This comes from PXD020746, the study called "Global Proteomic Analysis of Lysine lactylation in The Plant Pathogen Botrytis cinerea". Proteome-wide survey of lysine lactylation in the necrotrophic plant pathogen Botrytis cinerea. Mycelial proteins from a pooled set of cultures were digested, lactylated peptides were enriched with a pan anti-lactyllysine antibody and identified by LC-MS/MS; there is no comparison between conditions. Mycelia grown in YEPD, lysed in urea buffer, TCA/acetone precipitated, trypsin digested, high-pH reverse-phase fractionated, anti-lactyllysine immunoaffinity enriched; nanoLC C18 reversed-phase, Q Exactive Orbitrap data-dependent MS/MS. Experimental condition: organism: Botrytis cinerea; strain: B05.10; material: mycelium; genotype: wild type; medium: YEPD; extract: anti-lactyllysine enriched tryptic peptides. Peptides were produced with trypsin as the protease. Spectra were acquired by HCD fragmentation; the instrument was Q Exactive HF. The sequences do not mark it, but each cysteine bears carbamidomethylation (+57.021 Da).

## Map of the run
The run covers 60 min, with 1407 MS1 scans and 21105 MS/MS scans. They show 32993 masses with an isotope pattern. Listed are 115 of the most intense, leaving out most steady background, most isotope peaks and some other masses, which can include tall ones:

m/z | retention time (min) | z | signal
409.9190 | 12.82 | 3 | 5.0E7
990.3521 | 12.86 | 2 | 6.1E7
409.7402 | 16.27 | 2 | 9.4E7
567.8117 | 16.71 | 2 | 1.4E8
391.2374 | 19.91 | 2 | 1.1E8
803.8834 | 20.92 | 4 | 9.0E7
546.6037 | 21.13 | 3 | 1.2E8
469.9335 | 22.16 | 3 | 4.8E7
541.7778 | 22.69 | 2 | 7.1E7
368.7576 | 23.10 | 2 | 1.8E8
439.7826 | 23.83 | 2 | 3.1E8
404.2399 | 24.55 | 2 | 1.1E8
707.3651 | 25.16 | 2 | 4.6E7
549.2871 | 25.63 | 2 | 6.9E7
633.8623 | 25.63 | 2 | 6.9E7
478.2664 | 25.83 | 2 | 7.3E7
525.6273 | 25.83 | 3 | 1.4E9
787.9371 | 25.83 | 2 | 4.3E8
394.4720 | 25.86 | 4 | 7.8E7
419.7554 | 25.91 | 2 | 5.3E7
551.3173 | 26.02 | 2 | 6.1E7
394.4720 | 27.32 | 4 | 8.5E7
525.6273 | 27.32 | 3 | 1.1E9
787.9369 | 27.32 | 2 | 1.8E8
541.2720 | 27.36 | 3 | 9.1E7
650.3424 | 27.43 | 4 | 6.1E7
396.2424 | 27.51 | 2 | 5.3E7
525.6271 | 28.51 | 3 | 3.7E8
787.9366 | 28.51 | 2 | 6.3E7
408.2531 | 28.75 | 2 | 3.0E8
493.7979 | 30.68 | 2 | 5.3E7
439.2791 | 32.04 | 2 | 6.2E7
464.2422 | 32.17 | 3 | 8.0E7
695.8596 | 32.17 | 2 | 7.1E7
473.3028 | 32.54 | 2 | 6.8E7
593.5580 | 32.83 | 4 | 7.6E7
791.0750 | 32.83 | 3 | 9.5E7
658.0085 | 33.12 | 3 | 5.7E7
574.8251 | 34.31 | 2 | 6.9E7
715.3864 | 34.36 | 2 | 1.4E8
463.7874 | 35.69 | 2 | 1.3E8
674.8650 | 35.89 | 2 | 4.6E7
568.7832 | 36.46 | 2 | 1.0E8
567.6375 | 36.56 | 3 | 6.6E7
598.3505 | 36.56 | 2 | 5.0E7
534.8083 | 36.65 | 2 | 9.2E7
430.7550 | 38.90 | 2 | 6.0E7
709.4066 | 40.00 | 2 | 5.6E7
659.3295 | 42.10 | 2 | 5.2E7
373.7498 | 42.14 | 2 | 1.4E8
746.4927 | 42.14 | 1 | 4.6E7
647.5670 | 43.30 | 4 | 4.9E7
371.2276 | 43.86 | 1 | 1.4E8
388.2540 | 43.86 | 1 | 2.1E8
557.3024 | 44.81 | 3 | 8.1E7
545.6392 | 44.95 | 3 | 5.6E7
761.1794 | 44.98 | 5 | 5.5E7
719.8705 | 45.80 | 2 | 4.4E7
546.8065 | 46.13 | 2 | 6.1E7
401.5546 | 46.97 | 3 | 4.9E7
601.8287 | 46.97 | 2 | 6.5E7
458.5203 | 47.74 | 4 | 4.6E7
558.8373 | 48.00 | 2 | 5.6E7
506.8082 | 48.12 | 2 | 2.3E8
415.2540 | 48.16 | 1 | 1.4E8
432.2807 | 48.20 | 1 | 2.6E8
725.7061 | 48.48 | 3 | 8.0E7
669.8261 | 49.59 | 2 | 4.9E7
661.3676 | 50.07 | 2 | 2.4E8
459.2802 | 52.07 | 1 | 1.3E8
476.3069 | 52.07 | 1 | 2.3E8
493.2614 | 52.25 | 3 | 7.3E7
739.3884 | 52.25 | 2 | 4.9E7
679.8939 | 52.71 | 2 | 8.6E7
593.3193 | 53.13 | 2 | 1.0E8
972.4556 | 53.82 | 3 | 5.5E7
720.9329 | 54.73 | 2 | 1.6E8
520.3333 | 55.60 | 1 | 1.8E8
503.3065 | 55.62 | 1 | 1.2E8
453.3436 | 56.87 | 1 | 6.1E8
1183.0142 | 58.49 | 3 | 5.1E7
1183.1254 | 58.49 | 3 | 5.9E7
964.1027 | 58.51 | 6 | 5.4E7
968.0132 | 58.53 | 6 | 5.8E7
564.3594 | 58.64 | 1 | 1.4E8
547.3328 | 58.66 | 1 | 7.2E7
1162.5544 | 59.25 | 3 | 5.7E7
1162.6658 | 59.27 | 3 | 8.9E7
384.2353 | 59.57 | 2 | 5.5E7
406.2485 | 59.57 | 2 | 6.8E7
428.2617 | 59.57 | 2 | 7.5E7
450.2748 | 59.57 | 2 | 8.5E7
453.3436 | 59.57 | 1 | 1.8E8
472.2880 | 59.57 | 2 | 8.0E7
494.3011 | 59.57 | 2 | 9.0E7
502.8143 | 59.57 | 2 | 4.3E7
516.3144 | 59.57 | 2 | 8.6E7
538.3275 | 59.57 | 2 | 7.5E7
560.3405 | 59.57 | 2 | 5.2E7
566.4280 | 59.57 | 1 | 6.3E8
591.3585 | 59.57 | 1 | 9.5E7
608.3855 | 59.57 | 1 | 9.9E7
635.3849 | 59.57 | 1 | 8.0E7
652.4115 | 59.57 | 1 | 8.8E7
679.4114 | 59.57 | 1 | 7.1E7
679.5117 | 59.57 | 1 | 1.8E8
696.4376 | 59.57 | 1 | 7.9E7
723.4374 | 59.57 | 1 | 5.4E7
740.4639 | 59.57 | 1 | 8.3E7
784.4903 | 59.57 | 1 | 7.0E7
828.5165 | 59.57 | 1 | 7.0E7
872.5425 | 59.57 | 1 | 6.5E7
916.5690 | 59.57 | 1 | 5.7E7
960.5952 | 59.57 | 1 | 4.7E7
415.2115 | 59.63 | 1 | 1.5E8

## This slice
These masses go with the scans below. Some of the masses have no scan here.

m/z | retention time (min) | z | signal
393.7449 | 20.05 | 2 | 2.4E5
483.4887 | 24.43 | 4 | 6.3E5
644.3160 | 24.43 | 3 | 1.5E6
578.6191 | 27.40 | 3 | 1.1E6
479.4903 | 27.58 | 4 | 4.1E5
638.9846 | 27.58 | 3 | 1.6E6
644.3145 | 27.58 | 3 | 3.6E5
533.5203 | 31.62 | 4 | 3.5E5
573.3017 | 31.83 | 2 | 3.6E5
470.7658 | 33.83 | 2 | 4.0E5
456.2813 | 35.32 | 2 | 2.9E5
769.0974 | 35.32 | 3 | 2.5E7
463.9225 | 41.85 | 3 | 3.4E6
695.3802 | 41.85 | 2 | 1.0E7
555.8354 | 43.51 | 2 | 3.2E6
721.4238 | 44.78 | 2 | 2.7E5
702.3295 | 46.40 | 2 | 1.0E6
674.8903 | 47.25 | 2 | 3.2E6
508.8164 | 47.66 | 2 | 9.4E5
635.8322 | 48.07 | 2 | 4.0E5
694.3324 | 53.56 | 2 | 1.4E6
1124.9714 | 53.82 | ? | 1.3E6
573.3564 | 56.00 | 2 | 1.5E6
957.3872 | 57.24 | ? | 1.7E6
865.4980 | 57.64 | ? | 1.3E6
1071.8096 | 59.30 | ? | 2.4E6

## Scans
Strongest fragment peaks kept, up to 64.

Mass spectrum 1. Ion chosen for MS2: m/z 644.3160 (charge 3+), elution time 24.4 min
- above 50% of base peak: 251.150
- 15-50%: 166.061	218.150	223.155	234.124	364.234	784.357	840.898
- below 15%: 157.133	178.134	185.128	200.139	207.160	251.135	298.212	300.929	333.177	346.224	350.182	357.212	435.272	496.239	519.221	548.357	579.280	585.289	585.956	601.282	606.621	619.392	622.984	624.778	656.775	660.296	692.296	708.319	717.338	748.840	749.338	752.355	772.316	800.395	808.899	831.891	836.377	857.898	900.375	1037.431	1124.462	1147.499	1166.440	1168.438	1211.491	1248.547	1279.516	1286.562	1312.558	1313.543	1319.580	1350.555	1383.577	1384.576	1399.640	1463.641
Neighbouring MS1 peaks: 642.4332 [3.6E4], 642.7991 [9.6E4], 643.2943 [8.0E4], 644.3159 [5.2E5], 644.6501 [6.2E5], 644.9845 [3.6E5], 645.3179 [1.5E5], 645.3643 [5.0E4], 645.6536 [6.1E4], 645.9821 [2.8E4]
Matched peaks:
218.150  y2 +AK
333.177  y3 +D
496.239  y4 +Y
772.316  y6 +EM(ox)
900.375  y7 +Q
1037.431  y8 +H
519.221  y8^2
1124.462  y9 +S
1211.491  y10 +S
1312.558  y11 +T
656.775  y11^2
1383.577  y12 +A
692.296  y12^2
748.840  y13^2 +L
784.357  y14^2 +A
840.898  y15^2 +I
606.621  y16^3 +H
251.150  b2 +LH
364.234  b3 +I
435.272  b4 +A
548.357  b5 +L
619.392  b6 +A
200.139  y2-H2O
579.280  y5-CH4SO
708.319  y6-CH4SO
836.377  y7-CH4SO
1147.499  y10-CH4SO
1248.547  y11-CH4SO
624.778  y11-CH4SO^2
1319.580  y12-CH4SO
660.296  y12-CH4SO^2
752.355  y14-CH4SO^2
808.899  y15-CH4SO^2
831.891  y15-H2O^2
346.224  b3-H2O
223.155  a2
622.984  precursor-CH4SO^3
157.133  int. IA-CO
185.128  int. IA
298.212  int. IAL
357.212  int. ALAT
749.338  y13^2 isotope
1384.576  y12 isotope
Assignment: LHIALATSSHQEM(ox)YDAK 99%

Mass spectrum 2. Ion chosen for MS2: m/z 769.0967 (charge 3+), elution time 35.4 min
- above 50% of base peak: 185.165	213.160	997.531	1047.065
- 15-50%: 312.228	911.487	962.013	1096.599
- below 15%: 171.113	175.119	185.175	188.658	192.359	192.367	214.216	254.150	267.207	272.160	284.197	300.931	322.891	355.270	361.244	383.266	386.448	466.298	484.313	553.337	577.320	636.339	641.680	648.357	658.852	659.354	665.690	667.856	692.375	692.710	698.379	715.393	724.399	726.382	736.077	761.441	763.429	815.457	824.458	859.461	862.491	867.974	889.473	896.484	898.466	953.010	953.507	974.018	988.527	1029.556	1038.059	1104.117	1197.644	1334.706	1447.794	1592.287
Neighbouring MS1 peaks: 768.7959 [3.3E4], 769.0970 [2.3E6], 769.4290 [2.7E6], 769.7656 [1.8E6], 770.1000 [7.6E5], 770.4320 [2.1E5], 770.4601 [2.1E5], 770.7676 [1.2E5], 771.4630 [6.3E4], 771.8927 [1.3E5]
Matched peaks:
361.244  y2 +K(hib)K
577.320  y4 +SE
648.357  y5 +A
761.441  y6 +L
862.491  y7 +T
1096.599  y9 +PH
1197.644  y10 +T
1334.706  y11 +H
667.856  y11^2
1447.794  y12 +L
724.399  y12^2
824.458  y14^2 +SL
867.974  y15^2 +S
911.487  y16^2 +S
962.013  y17^2 +T
997.531  y18^2 +A
1047.065  y19^2 +V
698.379  y19^3
736.077  y20^3 +I
213.160  b2 +VI
312.228  b3 +V
383.266  b4 +A
484.313  b5 +T
658.852  y11-H2O^2
715.393  y12-H2O^2
815.457  y14-H2O^2
859.461  y15-NH3^2
953.010  y17-H2O^2
953.507  y17-NH3^2
988.527  y18-H2O^2
1038.059  y19-H2O^2
466.298  b5-H2O
553.337  b6-H2O
185.165  a2
355.270  a4
171.113  int. VA
254.150  int. VAT-H2O
272.160  int. VAT
284.197  int. IVA
659.354  y11-H2O^2 isotope
Assignment: VIVATSSSLLHTPHTLASEK(hib)K 55%; alternatively VIVATSSSLIHTPHTLASEK(hib)K 30%

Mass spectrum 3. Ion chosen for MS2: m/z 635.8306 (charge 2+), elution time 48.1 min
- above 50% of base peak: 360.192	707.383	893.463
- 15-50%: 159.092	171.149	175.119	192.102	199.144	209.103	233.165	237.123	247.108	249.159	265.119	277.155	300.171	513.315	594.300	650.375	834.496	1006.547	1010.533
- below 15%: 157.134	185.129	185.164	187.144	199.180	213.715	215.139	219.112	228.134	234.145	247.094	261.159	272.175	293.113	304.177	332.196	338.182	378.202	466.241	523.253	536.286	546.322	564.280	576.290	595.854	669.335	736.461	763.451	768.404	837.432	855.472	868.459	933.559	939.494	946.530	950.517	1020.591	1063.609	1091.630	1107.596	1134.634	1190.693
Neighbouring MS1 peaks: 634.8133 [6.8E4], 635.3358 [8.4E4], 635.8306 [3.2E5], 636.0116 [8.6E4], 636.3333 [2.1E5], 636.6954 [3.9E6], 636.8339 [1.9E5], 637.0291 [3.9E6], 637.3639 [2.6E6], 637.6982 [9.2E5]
Matched peaks:
175.119  y1 +R
338.182  y2 +Y
466.241  y3 +Q
594.300  y4 +Q
707.383  y5 +L
893.463  y6 +W
1006.547  y7 +L
1107.596  y8 +T
265.119  b2 +YT
378.202  b3 +L
564.280  b4 +W
576.290  y4-H2O
247.108  b2-H2O
360.192  b3-H2O
237.123  a2
536.286  a4
187.144  int. TL-CO
215.139  int. TL
272.175  int. LW-CO
300.171  int. LW
159.092  imm(W)
Assignment: YTLWLQQYR 99%
Likely also present: VVLNYEVASVAIHPLQR (3+, m/z 636.70): b2 199.144, y4 513.315, y5 650.375, y7 834.496, y8 933.559, y9 1020.591, y10 1091.630, y11 1190.693

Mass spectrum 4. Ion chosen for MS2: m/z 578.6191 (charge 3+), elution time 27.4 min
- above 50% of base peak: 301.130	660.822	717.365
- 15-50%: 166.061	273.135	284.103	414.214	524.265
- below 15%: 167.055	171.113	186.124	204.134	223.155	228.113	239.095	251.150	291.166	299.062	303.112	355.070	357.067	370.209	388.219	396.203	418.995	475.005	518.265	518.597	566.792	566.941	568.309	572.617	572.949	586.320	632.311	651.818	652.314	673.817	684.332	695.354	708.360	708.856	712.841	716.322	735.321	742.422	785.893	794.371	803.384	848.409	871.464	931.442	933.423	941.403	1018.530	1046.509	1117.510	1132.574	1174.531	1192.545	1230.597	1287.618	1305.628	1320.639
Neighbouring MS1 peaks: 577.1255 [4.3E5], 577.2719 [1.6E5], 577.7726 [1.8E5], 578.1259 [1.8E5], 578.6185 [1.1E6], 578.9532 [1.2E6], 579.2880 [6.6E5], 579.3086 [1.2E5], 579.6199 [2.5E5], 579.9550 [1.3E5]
Matched peaks:
204.134  y2 +GK
291.166  y3 +S
388.219  y4 +P
586.320  y6 +PT
742.422  y7 +R
871.464  y8 +E
1018.530  y9 +F
1132.574  y10 +N
566.792  y10^2
632.311  y11^2 +M
1320.639  y12 +G
660.822  y12^2
717.365  y13^2 +L
785.893  y14^2 +H
524.265  y14^3
301.130  b2 +YH
414.214  b3 +L
716.322  b6 +GMN
673.817  b11^2
794.371  b14^2 +PSG
186.124  y2-H2O
370.209  y4-H2O
568.309  y6-H2O
651.818  y12-H2O^2
652.314  y12-NH3^2
708.360  y13-H2O^2
708.856  y13-NH3^2
396.203  b3-H2O
273.135  a2
572.617  precursor-H2O^3
572.949  precursor-NH3^3
171.113  int. LG
223.155  int. HL-CO
251.150  int. HL
303.112  int. GMN
Assignment: YHLGMNFERPTPSGK 99%

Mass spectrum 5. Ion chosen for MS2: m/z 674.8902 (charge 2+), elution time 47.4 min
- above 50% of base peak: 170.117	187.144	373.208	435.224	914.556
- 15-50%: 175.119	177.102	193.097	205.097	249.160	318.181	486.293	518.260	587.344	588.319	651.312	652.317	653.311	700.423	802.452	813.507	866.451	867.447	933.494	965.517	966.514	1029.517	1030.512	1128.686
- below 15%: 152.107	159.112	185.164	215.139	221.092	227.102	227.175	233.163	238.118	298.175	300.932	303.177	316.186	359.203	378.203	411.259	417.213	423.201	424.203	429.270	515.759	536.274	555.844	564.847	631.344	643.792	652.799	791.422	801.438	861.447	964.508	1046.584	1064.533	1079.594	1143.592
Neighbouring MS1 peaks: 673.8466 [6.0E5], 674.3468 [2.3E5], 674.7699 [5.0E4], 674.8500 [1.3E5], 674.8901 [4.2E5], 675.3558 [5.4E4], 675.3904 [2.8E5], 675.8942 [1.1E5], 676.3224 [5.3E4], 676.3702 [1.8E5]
Matched peaks:
373.208  y3 +PEK
486.293  y4 +L
587.344  y5 +T
700.423  y6 +I
813.507  y7 +I
914.556  y8 +T
1128.686  y9 +K(hib)
564.847  y9^2
221.092  b2 +GY
435.224  b3 +K(hib)
536.274  b4 +T
555.844  y9-H2O^2
417.213  b3-H2O
518.260  b4-H2O
631.344  b5-H2O
193.097  a2
411.259  int. K(hib)TI-H2O
429.270  int. K(hib)TI
Assignment: GYK(hib)TIITLPEK 90%

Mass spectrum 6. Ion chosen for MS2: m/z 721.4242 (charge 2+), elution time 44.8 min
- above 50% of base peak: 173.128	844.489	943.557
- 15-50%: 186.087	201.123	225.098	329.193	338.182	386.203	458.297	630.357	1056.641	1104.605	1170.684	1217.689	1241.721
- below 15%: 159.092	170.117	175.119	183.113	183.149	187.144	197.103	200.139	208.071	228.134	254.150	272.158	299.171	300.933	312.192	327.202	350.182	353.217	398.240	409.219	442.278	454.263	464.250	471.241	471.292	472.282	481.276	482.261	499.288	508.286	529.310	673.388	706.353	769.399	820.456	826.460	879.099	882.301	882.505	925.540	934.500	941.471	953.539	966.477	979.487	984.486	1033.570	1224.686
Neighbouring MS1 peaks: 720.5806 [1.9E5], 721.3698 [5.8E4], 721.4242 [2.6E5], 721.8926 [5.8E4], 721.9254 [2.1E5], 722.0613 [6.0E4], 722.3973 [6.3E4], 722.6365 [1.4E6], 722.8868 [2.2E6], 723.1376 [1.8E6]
Matched peaks:
175.119  y1 +R
329.193  y3 +GP
442.278  y4 +L
529.310  y5 +S
630.357  y6 +T
844.489  y7 +K(hib)
943.557  y8 +V
472.282  y8^2
1056.641  y9 +I
1241.721  y11 +AN
201.123  b2 +TV
272.158  b3 +A
386.203  b4 +N
499.288  b5 +I
925.540  y8-H2O
1224.686  y11-NH3
183.113  b2-H2O
254.150  b3-H2O
481.276  b5-H2O
482.261  b5-NH3
173.128  a2
471.292  a5
186.087  int. AN
200.139  int. NI-CO
228.134  int. NI
299.171  int. ANI
327.202  int. NIV
398.240  int. VANI
Assignment: TVANIVK(hib)TSLGPR 90%

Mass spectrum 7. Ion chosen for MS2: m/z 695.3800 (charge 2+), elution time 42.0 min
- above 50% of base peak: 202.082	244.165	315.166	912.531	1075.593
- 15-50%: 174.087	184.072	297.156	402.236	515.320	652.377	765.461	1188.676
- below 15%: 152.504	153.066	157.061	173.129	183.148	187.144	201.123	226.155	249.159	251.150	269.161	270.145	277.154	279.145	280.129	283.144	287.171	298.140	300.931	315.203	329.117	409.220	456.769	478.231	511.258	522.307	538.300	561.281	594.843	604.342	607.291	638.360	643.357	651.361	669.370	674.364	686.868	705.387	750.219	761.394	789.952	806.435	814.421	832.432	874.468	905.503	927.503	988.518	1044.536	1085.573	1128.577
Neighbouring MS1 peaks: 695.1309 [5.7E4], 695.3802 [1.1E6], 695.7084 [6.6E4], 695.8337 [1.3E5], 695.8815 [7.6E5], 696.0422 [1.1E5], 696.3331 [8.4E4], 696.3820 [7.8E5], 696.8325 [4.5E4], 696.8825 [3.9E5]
Matched peaks:
244.165  y2 +PK
315.203  y3 +A
402.236  y4 +S
515.320  y5 +L
652.377  y6 +H
765.461  y7 +L
912.531  y8 +F
456.769  y8^2
1075.593  y9 +Y
538.300  y9^2
1188.676  y10 +I
594.843  y10^2
638.360  y11^2 +S
202.082  b2 +NS
315.166  b3 +I
478.231  b4 +Y
988.518  b8
226.155  y2-H2O
184.072  b2-H2O
297.156  b3-H2O
298.140  b3-NH3
607.291  b5-H2O
1128.577  b10-H2O
174.087  a2
287.171  a3
686.868  precursor-NH3^2
173.129  int. SI-CO
201.123  int. SI
249.159  int. IY-CO
251.150  int. LH
277.154  int. IY
409.220  int. HLSA
511.258  int. SIYF
561.281  int. YFLH
Assignment: NSIYFLHLSAPK 99%

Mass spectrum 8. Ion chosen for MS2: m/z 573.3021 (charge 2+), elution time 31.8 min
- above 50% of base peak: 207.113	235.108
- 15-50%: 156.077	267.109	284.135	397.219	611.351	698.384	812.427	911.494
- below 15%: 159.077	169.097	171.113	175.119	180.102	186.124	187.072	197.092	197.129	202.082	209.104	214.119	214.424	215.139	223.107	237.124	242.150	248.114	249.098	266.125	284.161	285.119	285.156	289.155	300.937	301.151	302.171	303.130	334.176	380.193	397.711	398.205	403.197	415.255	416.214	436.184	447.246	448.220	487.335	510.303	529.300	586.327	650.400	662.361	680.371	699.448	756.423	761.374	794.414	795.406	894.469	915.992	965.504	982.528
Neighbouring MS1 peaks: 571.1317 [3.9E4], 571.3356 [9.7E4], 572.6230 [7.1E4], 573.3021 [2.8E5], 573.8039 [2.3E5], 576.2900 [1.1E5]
Matched peaks:
156.077  y1 +H
284.135  y2 +Q
397.219  y3 +I
510.303  y4 +I
611.351  y5 +T
698.384  y6 +S
812.427  y7 +N
911.494  y8 +V
982.528  y9 +A
235.108  b2 +YA
334.176  b3 +V
448.220  b4 +N
266.125  y2-H2O
267.109  y2-NH3
380.193  y3-NH3
680.371  y6-H2O
794.414  y7-H2O
795.406  y7-NH3
397.711  y7-H2O^2
398.205  y7-NH3^2
894.469  y8-NH3
447.246  y8-H2O^2
965.504  y9-NH3
207.113  a2
171.113  int. AV
186.124  int. VN-CO
197.129  int. TI-H2O
202.082  int. NS
214.119  int. VN
215.139  int. TI
242.150  int. IQ
284.161  int. STI-H2O
285.119  int. NST-H2O
285.156  int. AVN
301.151  int. VNS
302.171  int. STI
303.130  int. NST
415.255  int. STII
416.214  int. NSTI
Assignment: YAVNSTIIQH 99%

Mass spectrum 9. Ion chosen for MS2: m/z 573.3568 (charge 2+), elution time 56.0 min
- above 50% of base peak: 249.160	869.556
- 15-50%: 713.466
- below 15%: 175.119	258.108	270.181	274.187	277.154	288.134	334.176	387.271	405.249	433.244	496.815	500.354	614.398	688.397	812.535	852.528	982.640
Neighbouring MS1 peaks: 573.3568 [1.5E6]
Matched peaks:
175.119  y1 +R
274.187  y2 +V
387.271  y3 +L
500.354  y4 +L
614.398  y5 +N
713.466  y6 +V
812.535  y7 +V
869.556  y8 +G
982.640  y9 +I
277.154  b2 +YI
334.176  b3 +G
433.244  b4 +V
852.528  y8-NH3
249.160  a2
405.249  a4
270.181  int. IGV
Assignment: YIGVVNLLVR 99%

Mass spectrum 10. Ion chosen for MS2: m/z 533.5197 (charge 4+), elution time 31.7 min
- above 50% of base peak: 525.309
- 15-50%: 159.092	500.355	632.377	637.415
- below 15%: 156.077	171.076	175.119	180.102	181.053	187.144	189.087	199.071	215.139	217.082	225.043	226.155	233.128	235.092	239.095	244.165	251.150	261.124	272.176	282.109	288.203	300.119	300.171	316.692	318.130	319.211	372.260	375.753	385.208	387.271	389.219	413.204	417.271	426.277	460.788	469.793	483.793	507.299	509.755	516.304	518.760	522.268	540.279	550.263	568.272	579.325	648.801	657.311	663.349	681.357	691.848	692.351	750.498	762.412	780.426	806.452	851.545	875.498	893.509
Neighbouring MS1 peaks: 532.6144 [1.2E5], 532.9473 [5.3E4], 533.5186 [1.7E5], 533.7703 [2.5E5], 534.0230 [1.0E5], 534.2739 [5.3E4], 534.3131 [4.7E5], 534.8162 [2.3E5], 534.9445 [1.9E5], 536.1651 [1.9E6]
Matched peaks:
244.165  y2 +PK
372.260  y3 +K
632.377  y5 +PY
316.692  y5^2
180.102  b3^2 +KTE
518.760  b8^2
657.311  b10^2 +YN
226.155  y2-H2O
509.755  b8-H2O^2
648.801  b10-NH3^2
159.092  imm(W)
Assignment: KTELYHYTYNWPYKPK 40%

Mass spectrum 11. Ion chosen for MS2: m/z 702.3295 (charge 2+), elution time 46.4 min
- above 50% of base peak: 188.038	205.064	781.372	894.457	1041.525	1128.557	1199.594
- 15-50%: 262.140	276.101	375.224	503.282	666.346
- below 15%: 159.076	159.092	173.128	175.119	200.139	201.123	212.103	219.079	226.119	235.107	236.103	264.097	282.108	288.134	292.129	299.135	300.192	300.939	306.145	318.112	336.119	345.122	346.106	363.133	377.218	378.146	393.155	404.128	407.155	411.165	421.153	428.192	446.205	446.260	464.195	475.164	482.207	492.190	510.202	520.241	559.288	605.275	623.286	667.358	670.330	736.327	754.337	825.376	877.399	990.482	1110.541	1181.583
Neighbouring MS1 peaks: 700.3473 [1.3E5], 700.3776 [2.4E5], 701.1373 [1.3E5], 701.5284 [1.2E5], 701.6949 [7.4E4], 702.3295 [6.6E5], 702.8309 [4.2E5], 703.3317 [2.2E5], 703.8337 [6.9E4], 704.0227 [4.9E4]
Matched peaks:
262.140  y2 +DK
375.224  y3 +I
446.260  y4 +A
503.282  y5 +G
666.346  y6 +Y
781.372  y7 +D
894.457  y8 +L
1041.525  y9 +F
1128.557  y10 +S
1199.594  y11 +A
205.064  b2 +GM(ox)
276.101  b3 +A
363.133  b4 +S
510.202  b5 +F
623.286  b6 +L
1110.541  y10-H2O
1181.583  y11-H2O
212.103  b3-CH4SO
299.135  b4-CH4SO
345.122  b4-H2O
446.205  b5-CH4SO
492.190  b5-H2O
559.288  b6-CH4SO
605.275  b6-H2O
482.207  a5
670.330  precursor-CH4SO^2
159.076  int. AS
219.079  int. M(ox)A
235.107  int. SF
288.134  int. ASF-H2O
292.129  int. YGA
306.145  int. ASF
336.119  int. DYG
407.155  int. DYGA
Assignment: GM(ox)ASFLDYGAIDK 99%

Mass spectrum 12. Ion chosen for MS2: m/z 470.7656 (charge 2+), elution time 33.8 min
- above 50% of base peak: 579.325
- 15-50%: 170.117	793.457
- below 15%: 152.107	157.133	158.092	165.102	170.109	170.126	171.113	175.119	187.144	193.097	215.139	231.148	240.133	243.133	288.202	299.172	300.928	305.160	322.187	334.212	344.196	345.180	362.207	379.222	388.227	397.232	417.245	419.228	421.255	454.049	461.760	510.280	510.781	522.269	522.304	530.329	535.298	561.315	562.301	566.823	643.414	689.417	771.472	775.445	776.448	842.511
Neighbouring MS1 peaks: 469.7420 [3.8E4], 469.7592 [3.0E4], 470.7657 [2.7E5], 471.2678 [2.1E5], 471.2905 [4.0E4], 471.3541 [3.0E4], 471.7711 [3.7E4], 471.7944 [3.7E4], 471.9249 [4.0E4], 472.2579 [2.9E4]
Matched peaks:
175.119  y1 +R
322.187  y2 +F
421.255  y3 +V
522.304  y4 +T
579.325  y5 +G
793.457  y6 +K(hib)
397.232  y6^2
362.207  b2 +FK(hib)
419.228  b3 +G
158.092  y1-NH3
305.160  y2-NH3
561.315  y5-H2O
562.301  y5-NH3
775.445  y6-H2O
388.227  y6-H2O^2
344.196  b2-H2O
345.180  b2-NH3
334.212  a2
461.760  precursor-H2O^2
Assignment: FK(hib)GTVFR 90%

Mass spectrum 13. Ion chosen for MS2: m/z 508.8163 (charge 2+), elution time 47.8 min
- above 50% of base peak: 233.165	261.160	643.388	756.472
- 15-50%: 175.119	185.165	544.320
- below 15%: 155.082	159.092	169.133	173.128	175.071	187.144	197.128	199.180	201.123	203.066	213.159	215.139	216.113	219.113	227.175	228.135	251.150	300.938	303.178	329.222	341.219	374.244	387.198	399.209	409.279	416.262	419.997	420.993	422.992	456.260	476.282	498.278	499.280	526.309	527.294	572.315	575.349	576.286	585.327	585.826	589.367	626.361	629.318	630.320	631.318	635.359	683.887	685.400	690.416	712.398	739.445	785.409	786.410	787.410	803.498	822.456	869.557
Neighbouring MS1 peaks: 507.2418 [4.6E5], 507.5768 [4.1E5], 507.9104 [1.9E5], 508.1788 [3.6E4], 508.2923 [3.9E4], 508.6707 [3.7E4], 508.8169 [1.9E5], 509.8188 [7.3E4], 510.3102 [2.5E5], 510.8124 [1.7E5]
Matched peaks:
175.119  y1 +R
303.178  y2 +Q
416.262  y3 +L
544.320  y4 +Q
643.388  y5 +V
756.472  y6 +L
869.557  y7 +L
261.160  b2 +FL
374.244  b3 +L
526.309  y4-H2O
527.294  y4-NH3
626.361  y5-NH3
739.445  y6-NH3
233.165  a2
185.165  int. LV-CO
199.180  int. LL-CO
213.159  int. LV
227.175  int. LL
228.135  int. VQ
341.219  int. LVQ
Assignment: FLLVQLQR 99%

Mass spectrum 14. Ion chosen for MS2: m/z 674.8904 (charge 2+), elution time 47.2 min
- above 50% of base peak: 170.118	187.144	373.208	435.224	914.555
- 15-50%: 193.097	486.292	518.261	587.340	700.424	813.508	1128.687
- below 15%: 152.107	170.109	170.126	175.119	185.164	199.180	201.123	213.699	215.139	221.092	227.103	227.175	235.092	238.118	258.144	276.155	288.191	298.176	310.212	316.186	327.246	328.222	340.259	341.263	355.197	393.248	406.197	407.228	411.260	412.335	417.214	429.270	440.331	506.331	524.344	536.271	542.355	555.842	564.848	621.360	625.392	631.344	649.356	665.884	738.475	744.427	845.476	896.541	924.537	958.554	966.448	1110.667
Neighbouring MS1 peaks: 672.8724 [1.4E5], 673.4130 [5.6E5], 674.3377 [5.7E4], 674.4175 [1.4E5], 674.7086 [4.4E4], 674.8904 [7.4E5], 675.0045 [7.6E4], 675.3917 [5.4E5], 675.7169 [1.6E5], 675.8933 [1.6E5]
Same precursor as scan 5 and at about the same time. Recurring here: scan 5's y3, y4, y5, y6, y7, y8, y9 and y9^2.
Matched peaks:
276.155  y2 +EK
373.208  y3 +P
486.292  y4 +L
587.340  y5 +T
700.424  y6 +I
813.508  y7 +I
914.555  y8 +T
1128.687  y9 +K(hib)
564.848  y9^2
221.092  b2 +GY
435.224  b3 +K(hib)
536.271  b4 +T
649.356  b5 +I
258.144  y2-H2O
355.197  y3-H2O
896.541  y8-H2O
1110.667  y9-H2O
555.842  y9-H2O^2
417.214  b3-H2O
518.261  b4-H2O
631.344  b5-H2O
744.427  b6-H2O
845.476  b7-H2O
958.554  b8-H2O
193.097  a2
407.228  a3
621.360  a5
665.884  precursor-H2O^2
187.144  int. TI-CO
199.180  int. II-CO
215.139  int. TI
227.103  int. PE
227.175  int. II
288.191  int. K(hib)T-CO
298.176  int. K(hib)T-H2O
310.212  int. TII-H2O
316.186  int. K(hib)T
328.222  int. TII
411.260  int. K(hib)TI-H2O
429.270  int. K(hib)TI
542.355  int. K(hib)TII
Assignment: GYK(hib)TIITLPEK 90%

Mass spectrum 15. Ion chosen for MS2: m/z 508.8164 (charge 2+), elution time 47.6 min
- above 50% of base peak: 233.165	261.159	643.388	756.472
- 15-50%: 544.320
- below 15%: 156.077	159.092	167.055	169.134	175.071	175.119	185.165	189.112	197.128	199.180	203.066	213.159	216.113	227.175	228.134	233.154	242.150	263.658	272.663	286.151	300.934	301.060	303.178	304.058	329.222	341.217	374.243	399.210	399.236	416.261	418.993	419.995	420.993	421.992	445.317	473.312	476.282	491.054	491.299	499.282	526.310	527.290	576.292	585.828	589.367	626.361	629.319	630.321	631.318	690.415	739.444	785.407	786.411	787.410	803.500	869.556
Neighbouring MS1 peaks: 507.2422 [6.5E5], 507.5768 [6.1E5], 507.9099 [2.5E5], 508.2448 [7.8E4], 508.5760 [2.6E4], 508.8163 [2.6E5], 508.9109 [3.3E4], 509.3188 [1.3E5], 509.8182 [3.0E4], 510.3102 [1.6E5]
Same precursor as scan 13 and at about the same time. Shared peaks include that scan's b3, y1, y2, y3, y4, y5, y6 and y7.
Matched peaks:
175.119  y1 +R
303.178  y2 +Q
416.261  y3 +L
544.320  y4 +Q
272.663  y4^2
643.388  y5 +V
756.472  y6 +L
869.556  y7 +L
261.159  b2 +FL
374.243  b3 +L
473.312  b4 +V
286.151  y2-NH3
399.236  y3-NH3
526.310  y4-H2O
527.290  y4-NH3
626.361  y5-NH3
739.444  y6-NH3
233.165  a2
445.317  a4
185.165  int. LV-CO
199.180  int. LL-CO
213.159  int. LV
227.175  int. LL
228.134  int. VQ
242.150  int. QL
341.217  int. LVQ
Assignment: FLLVQLQR 99%

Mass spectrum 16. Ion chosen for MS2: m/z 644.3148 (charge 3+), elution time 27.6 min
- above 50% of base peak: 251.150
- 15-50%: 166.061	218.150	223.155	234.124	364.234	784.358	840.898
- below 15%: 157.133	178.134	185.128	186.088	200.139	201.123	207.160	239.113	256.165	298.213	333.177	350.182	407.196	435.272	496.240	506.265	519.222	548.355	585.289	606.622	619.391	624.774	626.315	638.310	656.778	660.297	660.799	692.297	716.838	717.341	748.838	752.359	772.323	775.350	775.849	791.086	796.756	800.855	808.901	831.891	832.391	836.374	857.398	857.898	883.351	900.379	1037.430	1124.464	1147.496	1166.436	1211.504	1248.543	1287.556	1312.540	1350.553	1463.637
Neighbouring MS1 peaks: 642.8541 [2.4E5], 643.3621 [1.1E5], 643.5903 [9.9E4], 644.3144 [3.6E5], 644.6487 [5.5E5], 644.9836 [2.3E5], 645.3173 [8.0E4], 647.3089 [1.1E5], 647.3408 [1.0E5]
The same precursor as scan 1, but 3 min later. The peaks in common include that scan's y10, y11, y11^2, y12^2, y13^2, y14^2, y15^2 and y16^3.
Matched peaks:
218.150  y2 +AK
333.177  y3 +D
496.240  y4 +Y
772.323  y6 +EM(ox)
900.379  y7 +Q
1037.430  y8 +H
519.222  y8^2
1124.464  y9 +S
1211.504  y10 +S
1312.540  y11 +T
656.778  y11^2
692.297  y12^2 +A
748.838  y13^2 +L
784.358  y14^2 +A
840.898  y15^2 +I
606.622  y16^3 +H
251.150  b2 +LH
364.234  b3 +I
435.272  b4 +A
548.355  b5 +L
619.391  b6 +A
857.398  b15^2
200.139  y2-H2O
201.123  y2-NH3
836.374  y7-CH4SO
883.351  y7-NH3
1147.496  y10-CH4SO
1248.543  y11-CH4SO
624.774  y11-CH4SO^2
660.297  y12-CH4SO^2
716.838  y13-CH4SO^2
752.359  y14-CH4SO^2
775.350  y14-H2O^2
775.849  y14-NH3^2
808.901  y15-CH4SO^2
831.891  y15-H2O^2
832.391  y15-NH3^2
223.155  a2
638.310  precursor-H2O^3
157.133  int. IA-CO
185.128  int. IA
256.165  int. ALA
298.213  int. IAL
660.799  y12-CH4SO^2 isotope
717.341  y13-CH4SO^2 isotope
857.898  b15^2 isotope
Assignment: LHIALATSSHQEM(ox)YDAK 99%

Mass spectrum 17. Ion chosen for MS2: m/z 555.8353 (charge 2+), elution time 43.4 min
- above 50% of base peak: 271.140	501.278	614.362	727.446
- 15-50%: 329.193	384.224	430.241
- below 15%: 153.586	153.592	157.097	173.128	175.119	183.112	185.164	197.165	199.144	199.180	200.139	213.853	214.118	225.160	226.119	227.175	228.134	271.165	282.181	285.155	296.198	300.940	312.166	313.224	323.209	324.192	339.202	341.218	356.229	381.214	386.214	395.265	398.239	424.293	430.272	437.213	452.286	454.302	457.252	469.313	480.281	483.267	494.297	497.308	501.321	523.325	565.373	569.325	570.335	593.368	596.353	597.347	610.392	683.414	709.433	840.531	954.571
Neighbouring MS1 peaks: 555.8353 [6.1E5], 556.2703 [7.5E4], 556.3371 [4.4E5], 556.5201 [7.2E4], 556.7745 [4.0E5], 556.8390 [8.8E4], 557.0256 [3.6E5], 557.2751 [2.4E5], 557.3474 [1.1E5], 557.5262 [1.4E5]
Matched peaks:
175.119  y1 +R
329.193  y3 +PG
430.241  y4 +T
501.278  y5 +A
614.362  y6 +I
727.446  y7 +L
840.531  y8 +L
954.571  y9 +N
157.097  b2 +GV
271.140  b3 +N
384.224  b4 +L
497.308  b5 +L
610.392  b6 +I
312.166  y3-NH3
483.267  y5-H2O
596.353  y6-H2O
709.433  y7-H2O
480.281  b5-NH3
593.368  b6-NH3
356.229  a4
469.313  a5
199.180  int. LL-CO
200.139  int. NL-CO
214.118  int. VN
227.175  int. LL
228.134  int. NL
341.218  int. NLL
454.302  int. NLLI
Assignment: GVNLLIATPGR 98%

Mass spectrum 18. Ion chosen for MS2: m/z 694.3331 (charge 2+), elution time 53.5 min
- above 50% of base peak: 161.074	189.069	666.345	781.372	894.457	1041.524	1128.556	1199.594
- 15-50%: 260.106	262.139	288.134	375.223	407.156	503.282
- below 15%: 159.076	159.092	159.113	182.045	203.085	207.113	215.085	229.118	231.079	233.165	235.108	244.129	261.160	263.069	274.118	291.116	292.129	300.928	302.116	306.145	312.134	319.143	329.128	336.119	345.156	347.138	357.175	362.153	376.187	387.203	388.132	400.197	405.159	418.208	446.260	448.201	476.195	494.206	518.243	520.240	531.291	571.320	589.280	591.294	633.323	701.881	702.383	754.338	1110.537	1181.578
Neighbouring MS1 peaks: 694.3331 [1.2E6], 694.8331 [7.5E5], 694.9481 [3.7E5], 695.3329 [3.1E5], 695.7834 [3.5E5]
Compared with scan 11, this peptide measures about 15.99 Da lighter. Shared peaks include scan 11's y4, y5, y6, y7, y8, y9, y10 and y11. Moved by the same mass: that scan's b2 to 189.069, b3 to 260.106, b4 to 347.138, b5 to 494.206.
Matched peaks:
262.139  y2 +DK
375.223  y3 +I
446.260  y4 +A
503.282  y5 +G
666.345  y6 +Y
781.372  y7 +D
894.457  y8 +L
1041.524  y9 +F
1128.556  y10 +S
1199.594  y11 +A
189.069  b2 +GM
260.106  b3 +A
347.138  b4 +S
494.206  b5 +F
244.129  y2-H2O
1110.537  y10-H2O
1181.578  y11-H2O
591.294  y11-H2O^2
329.128  b4-H2O
476.195  b5-H2O
589.280  b6-H2O
161.074  a2
319.143  a4
159.076  int. AS
203.085  int. MA
207.113  int. SF-CO
229.118  int. LD
233.165  int. FL-CO
235.108  int. SF
261.160  int. FL
288.134  int. ASF-H2O
292.129  int. YGA
306.145  int. ASF
336.119  int. DYG
357.175  int. GAID
376.187  int. FLD
407.156  int. DYGA
Assignment: GMASFLDYGAIDK 99%

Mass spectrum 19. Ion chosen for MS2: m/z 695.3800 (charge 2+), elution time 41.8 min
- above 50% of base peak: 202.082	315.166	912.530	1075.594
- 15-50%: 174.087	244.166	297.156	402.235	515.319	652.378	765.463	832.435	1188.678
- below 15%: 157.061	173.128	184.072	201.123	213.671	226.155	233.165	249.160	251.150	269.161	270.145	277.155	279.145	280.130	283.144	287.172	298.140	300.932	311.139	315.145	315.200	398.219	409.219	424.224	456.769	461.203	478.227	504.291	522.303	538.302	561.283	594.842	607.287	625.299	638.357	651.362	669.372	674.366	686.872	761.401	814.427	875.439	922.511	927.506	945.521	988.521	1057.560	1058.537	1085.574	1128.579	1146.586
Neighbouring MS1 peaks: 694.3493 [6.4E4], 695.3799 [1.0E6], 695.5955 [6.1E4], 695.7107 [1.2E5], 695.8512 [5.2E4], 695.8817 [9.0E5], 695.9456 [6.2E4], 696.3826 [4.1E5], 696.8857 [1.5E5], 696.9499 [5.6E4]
Same precursor as scan 7 and at about the same time. The peaks in common include that scan's y7, y8, y8^2, y9, y9^2, y10, y10^2 and y11^2.
Matched peaks:
244.166  y2 +PK
315.200  y3 +A
402.235  y4 +S
515.319  y5 +L
652.378  y6 +H
765.463  y7 +L
912.530  y8 +F
456.769  y8^2
1075.594  y9 +Y
538.302  y9^2
1188.678  y10 +I
594.842  y10^2
638.357  y11^2 +S
202.082  b2 +NS
315.166  b3 +I
478.227  b4 +Y
625.299  b5 +F
875.439  b7 +LH
988.521  b8 +L
1146.586  b10 +SA
226.155  y2-H2O
184.072  b2-H2O
297.156  b3-H2O
298.140  b3-NH3
461.203  b4-NH3
607.287  b5-H2O
1058.537  b9-NH3
1128.579  b10-H2O
174.087  a2
287.172  a3
686.872  precursor-NH3^2
173.128  int. SI-CO
201.123  int. SI
249.160  int. IY-CO
251.150  int. LH
277.155  int. IY
283.144  int. YF-CO
311.139  int. YF
398.219  int. FLH
409.219  int. HLSA
424.224  int. IYF
561.283  int. YFLH
Assignment: NSIYFLHLSAPK 99%

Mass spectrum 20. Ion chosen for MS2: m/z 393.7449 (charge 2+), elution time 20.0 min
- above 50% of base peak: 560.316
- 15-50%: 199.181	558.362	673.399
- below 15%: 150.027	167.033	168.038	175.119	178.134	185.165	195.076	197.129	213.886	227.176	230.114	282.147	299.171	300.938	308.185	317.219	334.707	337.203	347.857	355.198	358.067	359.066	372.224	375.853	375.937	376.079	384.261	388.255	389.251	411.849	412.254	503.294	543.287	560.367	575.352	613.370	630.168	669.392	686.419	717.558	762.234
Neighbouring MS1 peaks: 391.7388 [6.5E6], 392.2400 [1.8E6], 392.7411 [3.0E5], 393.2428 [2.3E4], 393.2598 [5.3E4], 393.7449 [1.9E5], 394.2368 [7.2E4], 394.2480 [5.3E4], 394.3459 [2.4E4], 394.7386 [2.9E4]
Matched peaks:
175.119  y1 +R
503.294  y4 +QSL
560.316  y5 +G
673.399  y6 +L
337.203  y6^2
227.176  b2 +IL
412.254  b4 +GQ
543.287  y5-NH3
199.181  a2
384.261  a4
299.171  int. LGQ
Assignment: ILGQSLR 65%; alternatively LLGSLQR 10%; alternatively LLGASVAR 5%

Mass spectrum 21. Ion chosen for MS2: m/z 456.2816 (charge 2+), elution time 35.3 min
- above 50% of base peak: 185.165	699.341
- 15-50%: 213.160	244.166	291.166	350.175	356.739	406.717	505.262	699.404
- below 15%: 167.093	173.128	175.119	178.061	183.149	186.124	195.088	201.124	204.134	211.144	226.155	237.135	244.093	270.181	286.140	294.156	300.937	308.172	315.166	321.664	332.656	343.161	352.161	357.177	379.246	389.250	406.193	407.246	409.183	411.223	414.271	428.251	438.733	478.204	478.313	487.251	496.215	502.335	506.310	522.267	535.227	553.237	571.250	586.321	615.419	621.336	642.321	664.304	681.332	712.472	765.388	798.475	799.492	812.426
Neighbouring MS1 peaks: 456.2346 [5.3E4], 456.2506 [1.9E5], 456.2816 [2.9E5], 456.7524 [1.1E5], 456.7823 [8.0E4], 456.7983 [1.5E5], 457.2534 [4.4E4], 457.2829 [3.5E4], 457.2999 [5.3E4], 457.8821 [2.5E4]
Matched peaks:
244.166  y2 +PK
414.271  y4 +AV
586.321  y6 +GD
699.404  y7 +L
798.475  y8 +V
213.160  b2 +LV
226.155  y2-H2O
185.165  a2
244.093  int. GDA
270.181  int. VLG
286.140  int. LGD
343.161  int. GDAV
357.177  int. LGDA
Assignment: LVLGDAVPK 75%

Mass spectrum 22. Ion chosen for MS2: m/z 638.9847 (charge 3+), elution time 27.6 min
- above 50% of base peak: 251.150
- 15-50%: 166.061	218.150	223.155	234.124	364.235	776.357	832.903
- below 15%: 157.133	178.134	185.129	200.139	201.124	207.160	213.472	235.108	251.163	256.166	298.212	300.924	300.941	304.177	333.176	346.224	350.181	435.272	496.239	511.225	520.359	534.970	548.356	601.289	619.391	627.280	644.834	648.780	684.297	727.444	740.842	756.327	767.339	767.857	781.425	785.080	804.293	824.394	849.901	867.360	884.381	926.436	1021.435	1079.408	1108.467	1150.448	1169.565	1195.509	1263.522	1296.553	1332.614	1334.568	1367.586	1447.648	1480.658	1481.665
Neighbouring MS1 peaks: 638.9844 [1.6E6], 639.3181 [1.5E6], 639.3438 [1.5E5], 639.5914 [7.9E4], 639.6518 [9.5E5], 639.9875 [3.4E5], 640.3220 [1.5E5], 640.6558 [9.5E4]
Compared with scan 16, this peptide measures about 15.99 Da lighter. Recurring here: scan 16's b2, b3, b4, b5, b6, y2, y3 and y4. Moved by the same mass, divided by the ion's charge: scan 16's y6 to 756.327, y7 to 884.381, y8 to 1021.435, y8^2 to 511.225, y9 to 1108.467.
Matched peaks:
218.150  y2 +AK
333.176  y3 +D
496.239  y4 +Y
627.280  y5 +M
756.327  y6 +E
884.381  y7 +Q
1021.435  y8 +H
511.225  y8^2
1108.467  y9 +S
1195.509  y10 +S
1296.553  y11 +T
648.780  y11^2
1367.586  y12 +A
684.297  y12^2
1480.658  y13 +L
740.842  y13^2
776.357  y14^2 +A
832.903  y15^2 +I
601.289  y16^3 +H
251.150  b2 +LH
364.235  b3 +I
435.272  b4 +A
548.356  b5 +L
619.391  b6 +A
644.834  b12^2
200.139  y2-H2O
201.124  y2-NH3
867.360  y7-NH3
824.394  y15-NH3^2
346.224  b3-H2O
223.155  a2
520.359  a5
157.133  int. IA-CO
185.129  int. IA
256.166  int. ALA
298.212  int. IAL
1481.665  y13 isotope
Assignment: LHIALATSSHQEMYDAK 99%

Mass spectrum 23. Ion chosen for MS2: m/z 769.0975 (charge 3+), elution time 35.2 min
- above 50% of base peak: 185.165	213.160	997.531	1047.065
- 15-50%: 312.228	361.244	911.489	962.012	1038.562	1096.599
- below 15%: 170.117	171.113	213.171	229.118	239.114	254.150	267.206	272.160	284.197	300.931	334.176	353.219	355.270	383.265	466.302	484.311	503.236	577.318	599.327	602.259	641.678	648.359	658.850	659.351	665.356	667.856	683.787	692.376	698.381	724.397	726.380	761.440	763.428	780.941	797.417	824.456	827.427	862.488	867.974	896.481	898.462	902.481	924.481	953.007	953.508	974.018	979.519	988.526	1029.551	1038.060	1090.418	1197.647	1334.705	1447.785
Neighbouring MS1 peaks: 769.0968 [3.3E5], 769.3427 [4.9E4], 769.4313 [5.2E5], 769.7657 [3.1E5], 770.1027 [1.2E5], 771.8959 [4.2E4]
Matched peaks:
361.244  y2 +K(hib)K
577.318  y4 +SE
648.359  y5 +A
761.440  y6 +L
862.488  y7 +T
1096.599  y9 +PH
1197.647  y10 +T
599.327  y10^2
1334.705  y11 +H
667.856  y11^2
1447.785  y12 +L
724.397  y12^2
780.941  y13^2 +L
824.456  y14^2 +S
867.974  y15^2 +S
911.489  y16^2 +S
962.012  y17^2 +T
997.531  y18^2 +A
665.356  y18^3
1047.065  y19^2 +V
698.381  y19^3
213.160  b2 +VI
312.228  b3 +V
383.265  b4 +A
484.311  b5 +T
658.850  y11-H2O^2
902.481  y16-H2O^2
953.007  y17-H2O^2
953.508  y17-NH3^2
988.526  y18-H2O^2
1038.060  y19-H2O^2
466.302  b5-H2O
185.165  a2
355.270  a4
763.428  precursor-NH3^3
171.113  int. VA
239.114  int. HT
254.150  int. VAT-H2O
272.160  int. VAT
284.197  int. IVA
1038.562  y19-H2O^2 isotope
Assignment: VIVATSSSLLHTPHTLASEK(hib)K 55%; alternatively VIVATSSSLIHTPHTLASEK(hib)K 30%; alternatively VIVATSSSLLHTPHTLASEKK(hib) 5%

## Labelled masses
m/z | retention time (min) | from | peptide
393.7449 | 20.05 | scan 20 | ILGQSLR (uncertain)
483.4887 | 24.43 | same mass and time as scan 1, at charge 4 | LHIALATSSHQEM(ox)YDAK
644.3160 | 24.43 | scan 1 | LHIALATSSHQEM(ox)YDAK
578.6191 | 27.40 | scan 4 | YHLGMNFERPTPSGK
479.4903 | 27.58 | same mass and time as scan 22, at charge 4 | LHIALATSSHQEMYDAK
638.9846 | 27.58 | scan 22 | LHIALATSSHQEMYDAK
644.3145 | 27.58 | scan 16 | LHIALATSSHQEM(ox)YDAK
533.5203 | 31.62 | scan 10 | KTELYHYTYNWPYKPK (only a guess)
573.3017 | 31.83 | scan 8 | YAVNSTIIQH
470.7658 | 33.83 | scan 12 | FK(hib)GTVFR
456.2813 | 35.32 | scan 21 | LVLGDAVPK (uncertain)
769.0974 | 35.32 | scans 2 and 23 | VIVATSSSLLHTPHTLASEK(hib)K (I or L uncertain)
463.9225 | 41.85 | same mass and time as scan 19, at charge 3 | NSIYFLHLSAPK
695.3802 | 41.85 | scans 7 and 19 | NSIYFLHLSAPK
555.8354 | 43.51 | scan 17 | GVNLLIATPGR
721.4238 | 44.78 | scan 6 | TVANIVK(hib)TSLGPR
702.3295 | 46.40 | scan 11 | GM(ox)ASFLDYGAIDK
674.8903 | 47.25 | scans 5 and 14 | GYK(hib)TIITLPEK
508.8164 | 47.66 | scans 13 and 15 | FLLVQLQR
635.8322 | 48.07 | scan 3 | YTLWLQQYR
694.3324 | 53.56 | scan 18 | GMASFLDYGAIDK
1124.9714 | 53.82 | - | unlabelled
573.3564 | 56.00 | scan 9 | YIGVVNLLVR
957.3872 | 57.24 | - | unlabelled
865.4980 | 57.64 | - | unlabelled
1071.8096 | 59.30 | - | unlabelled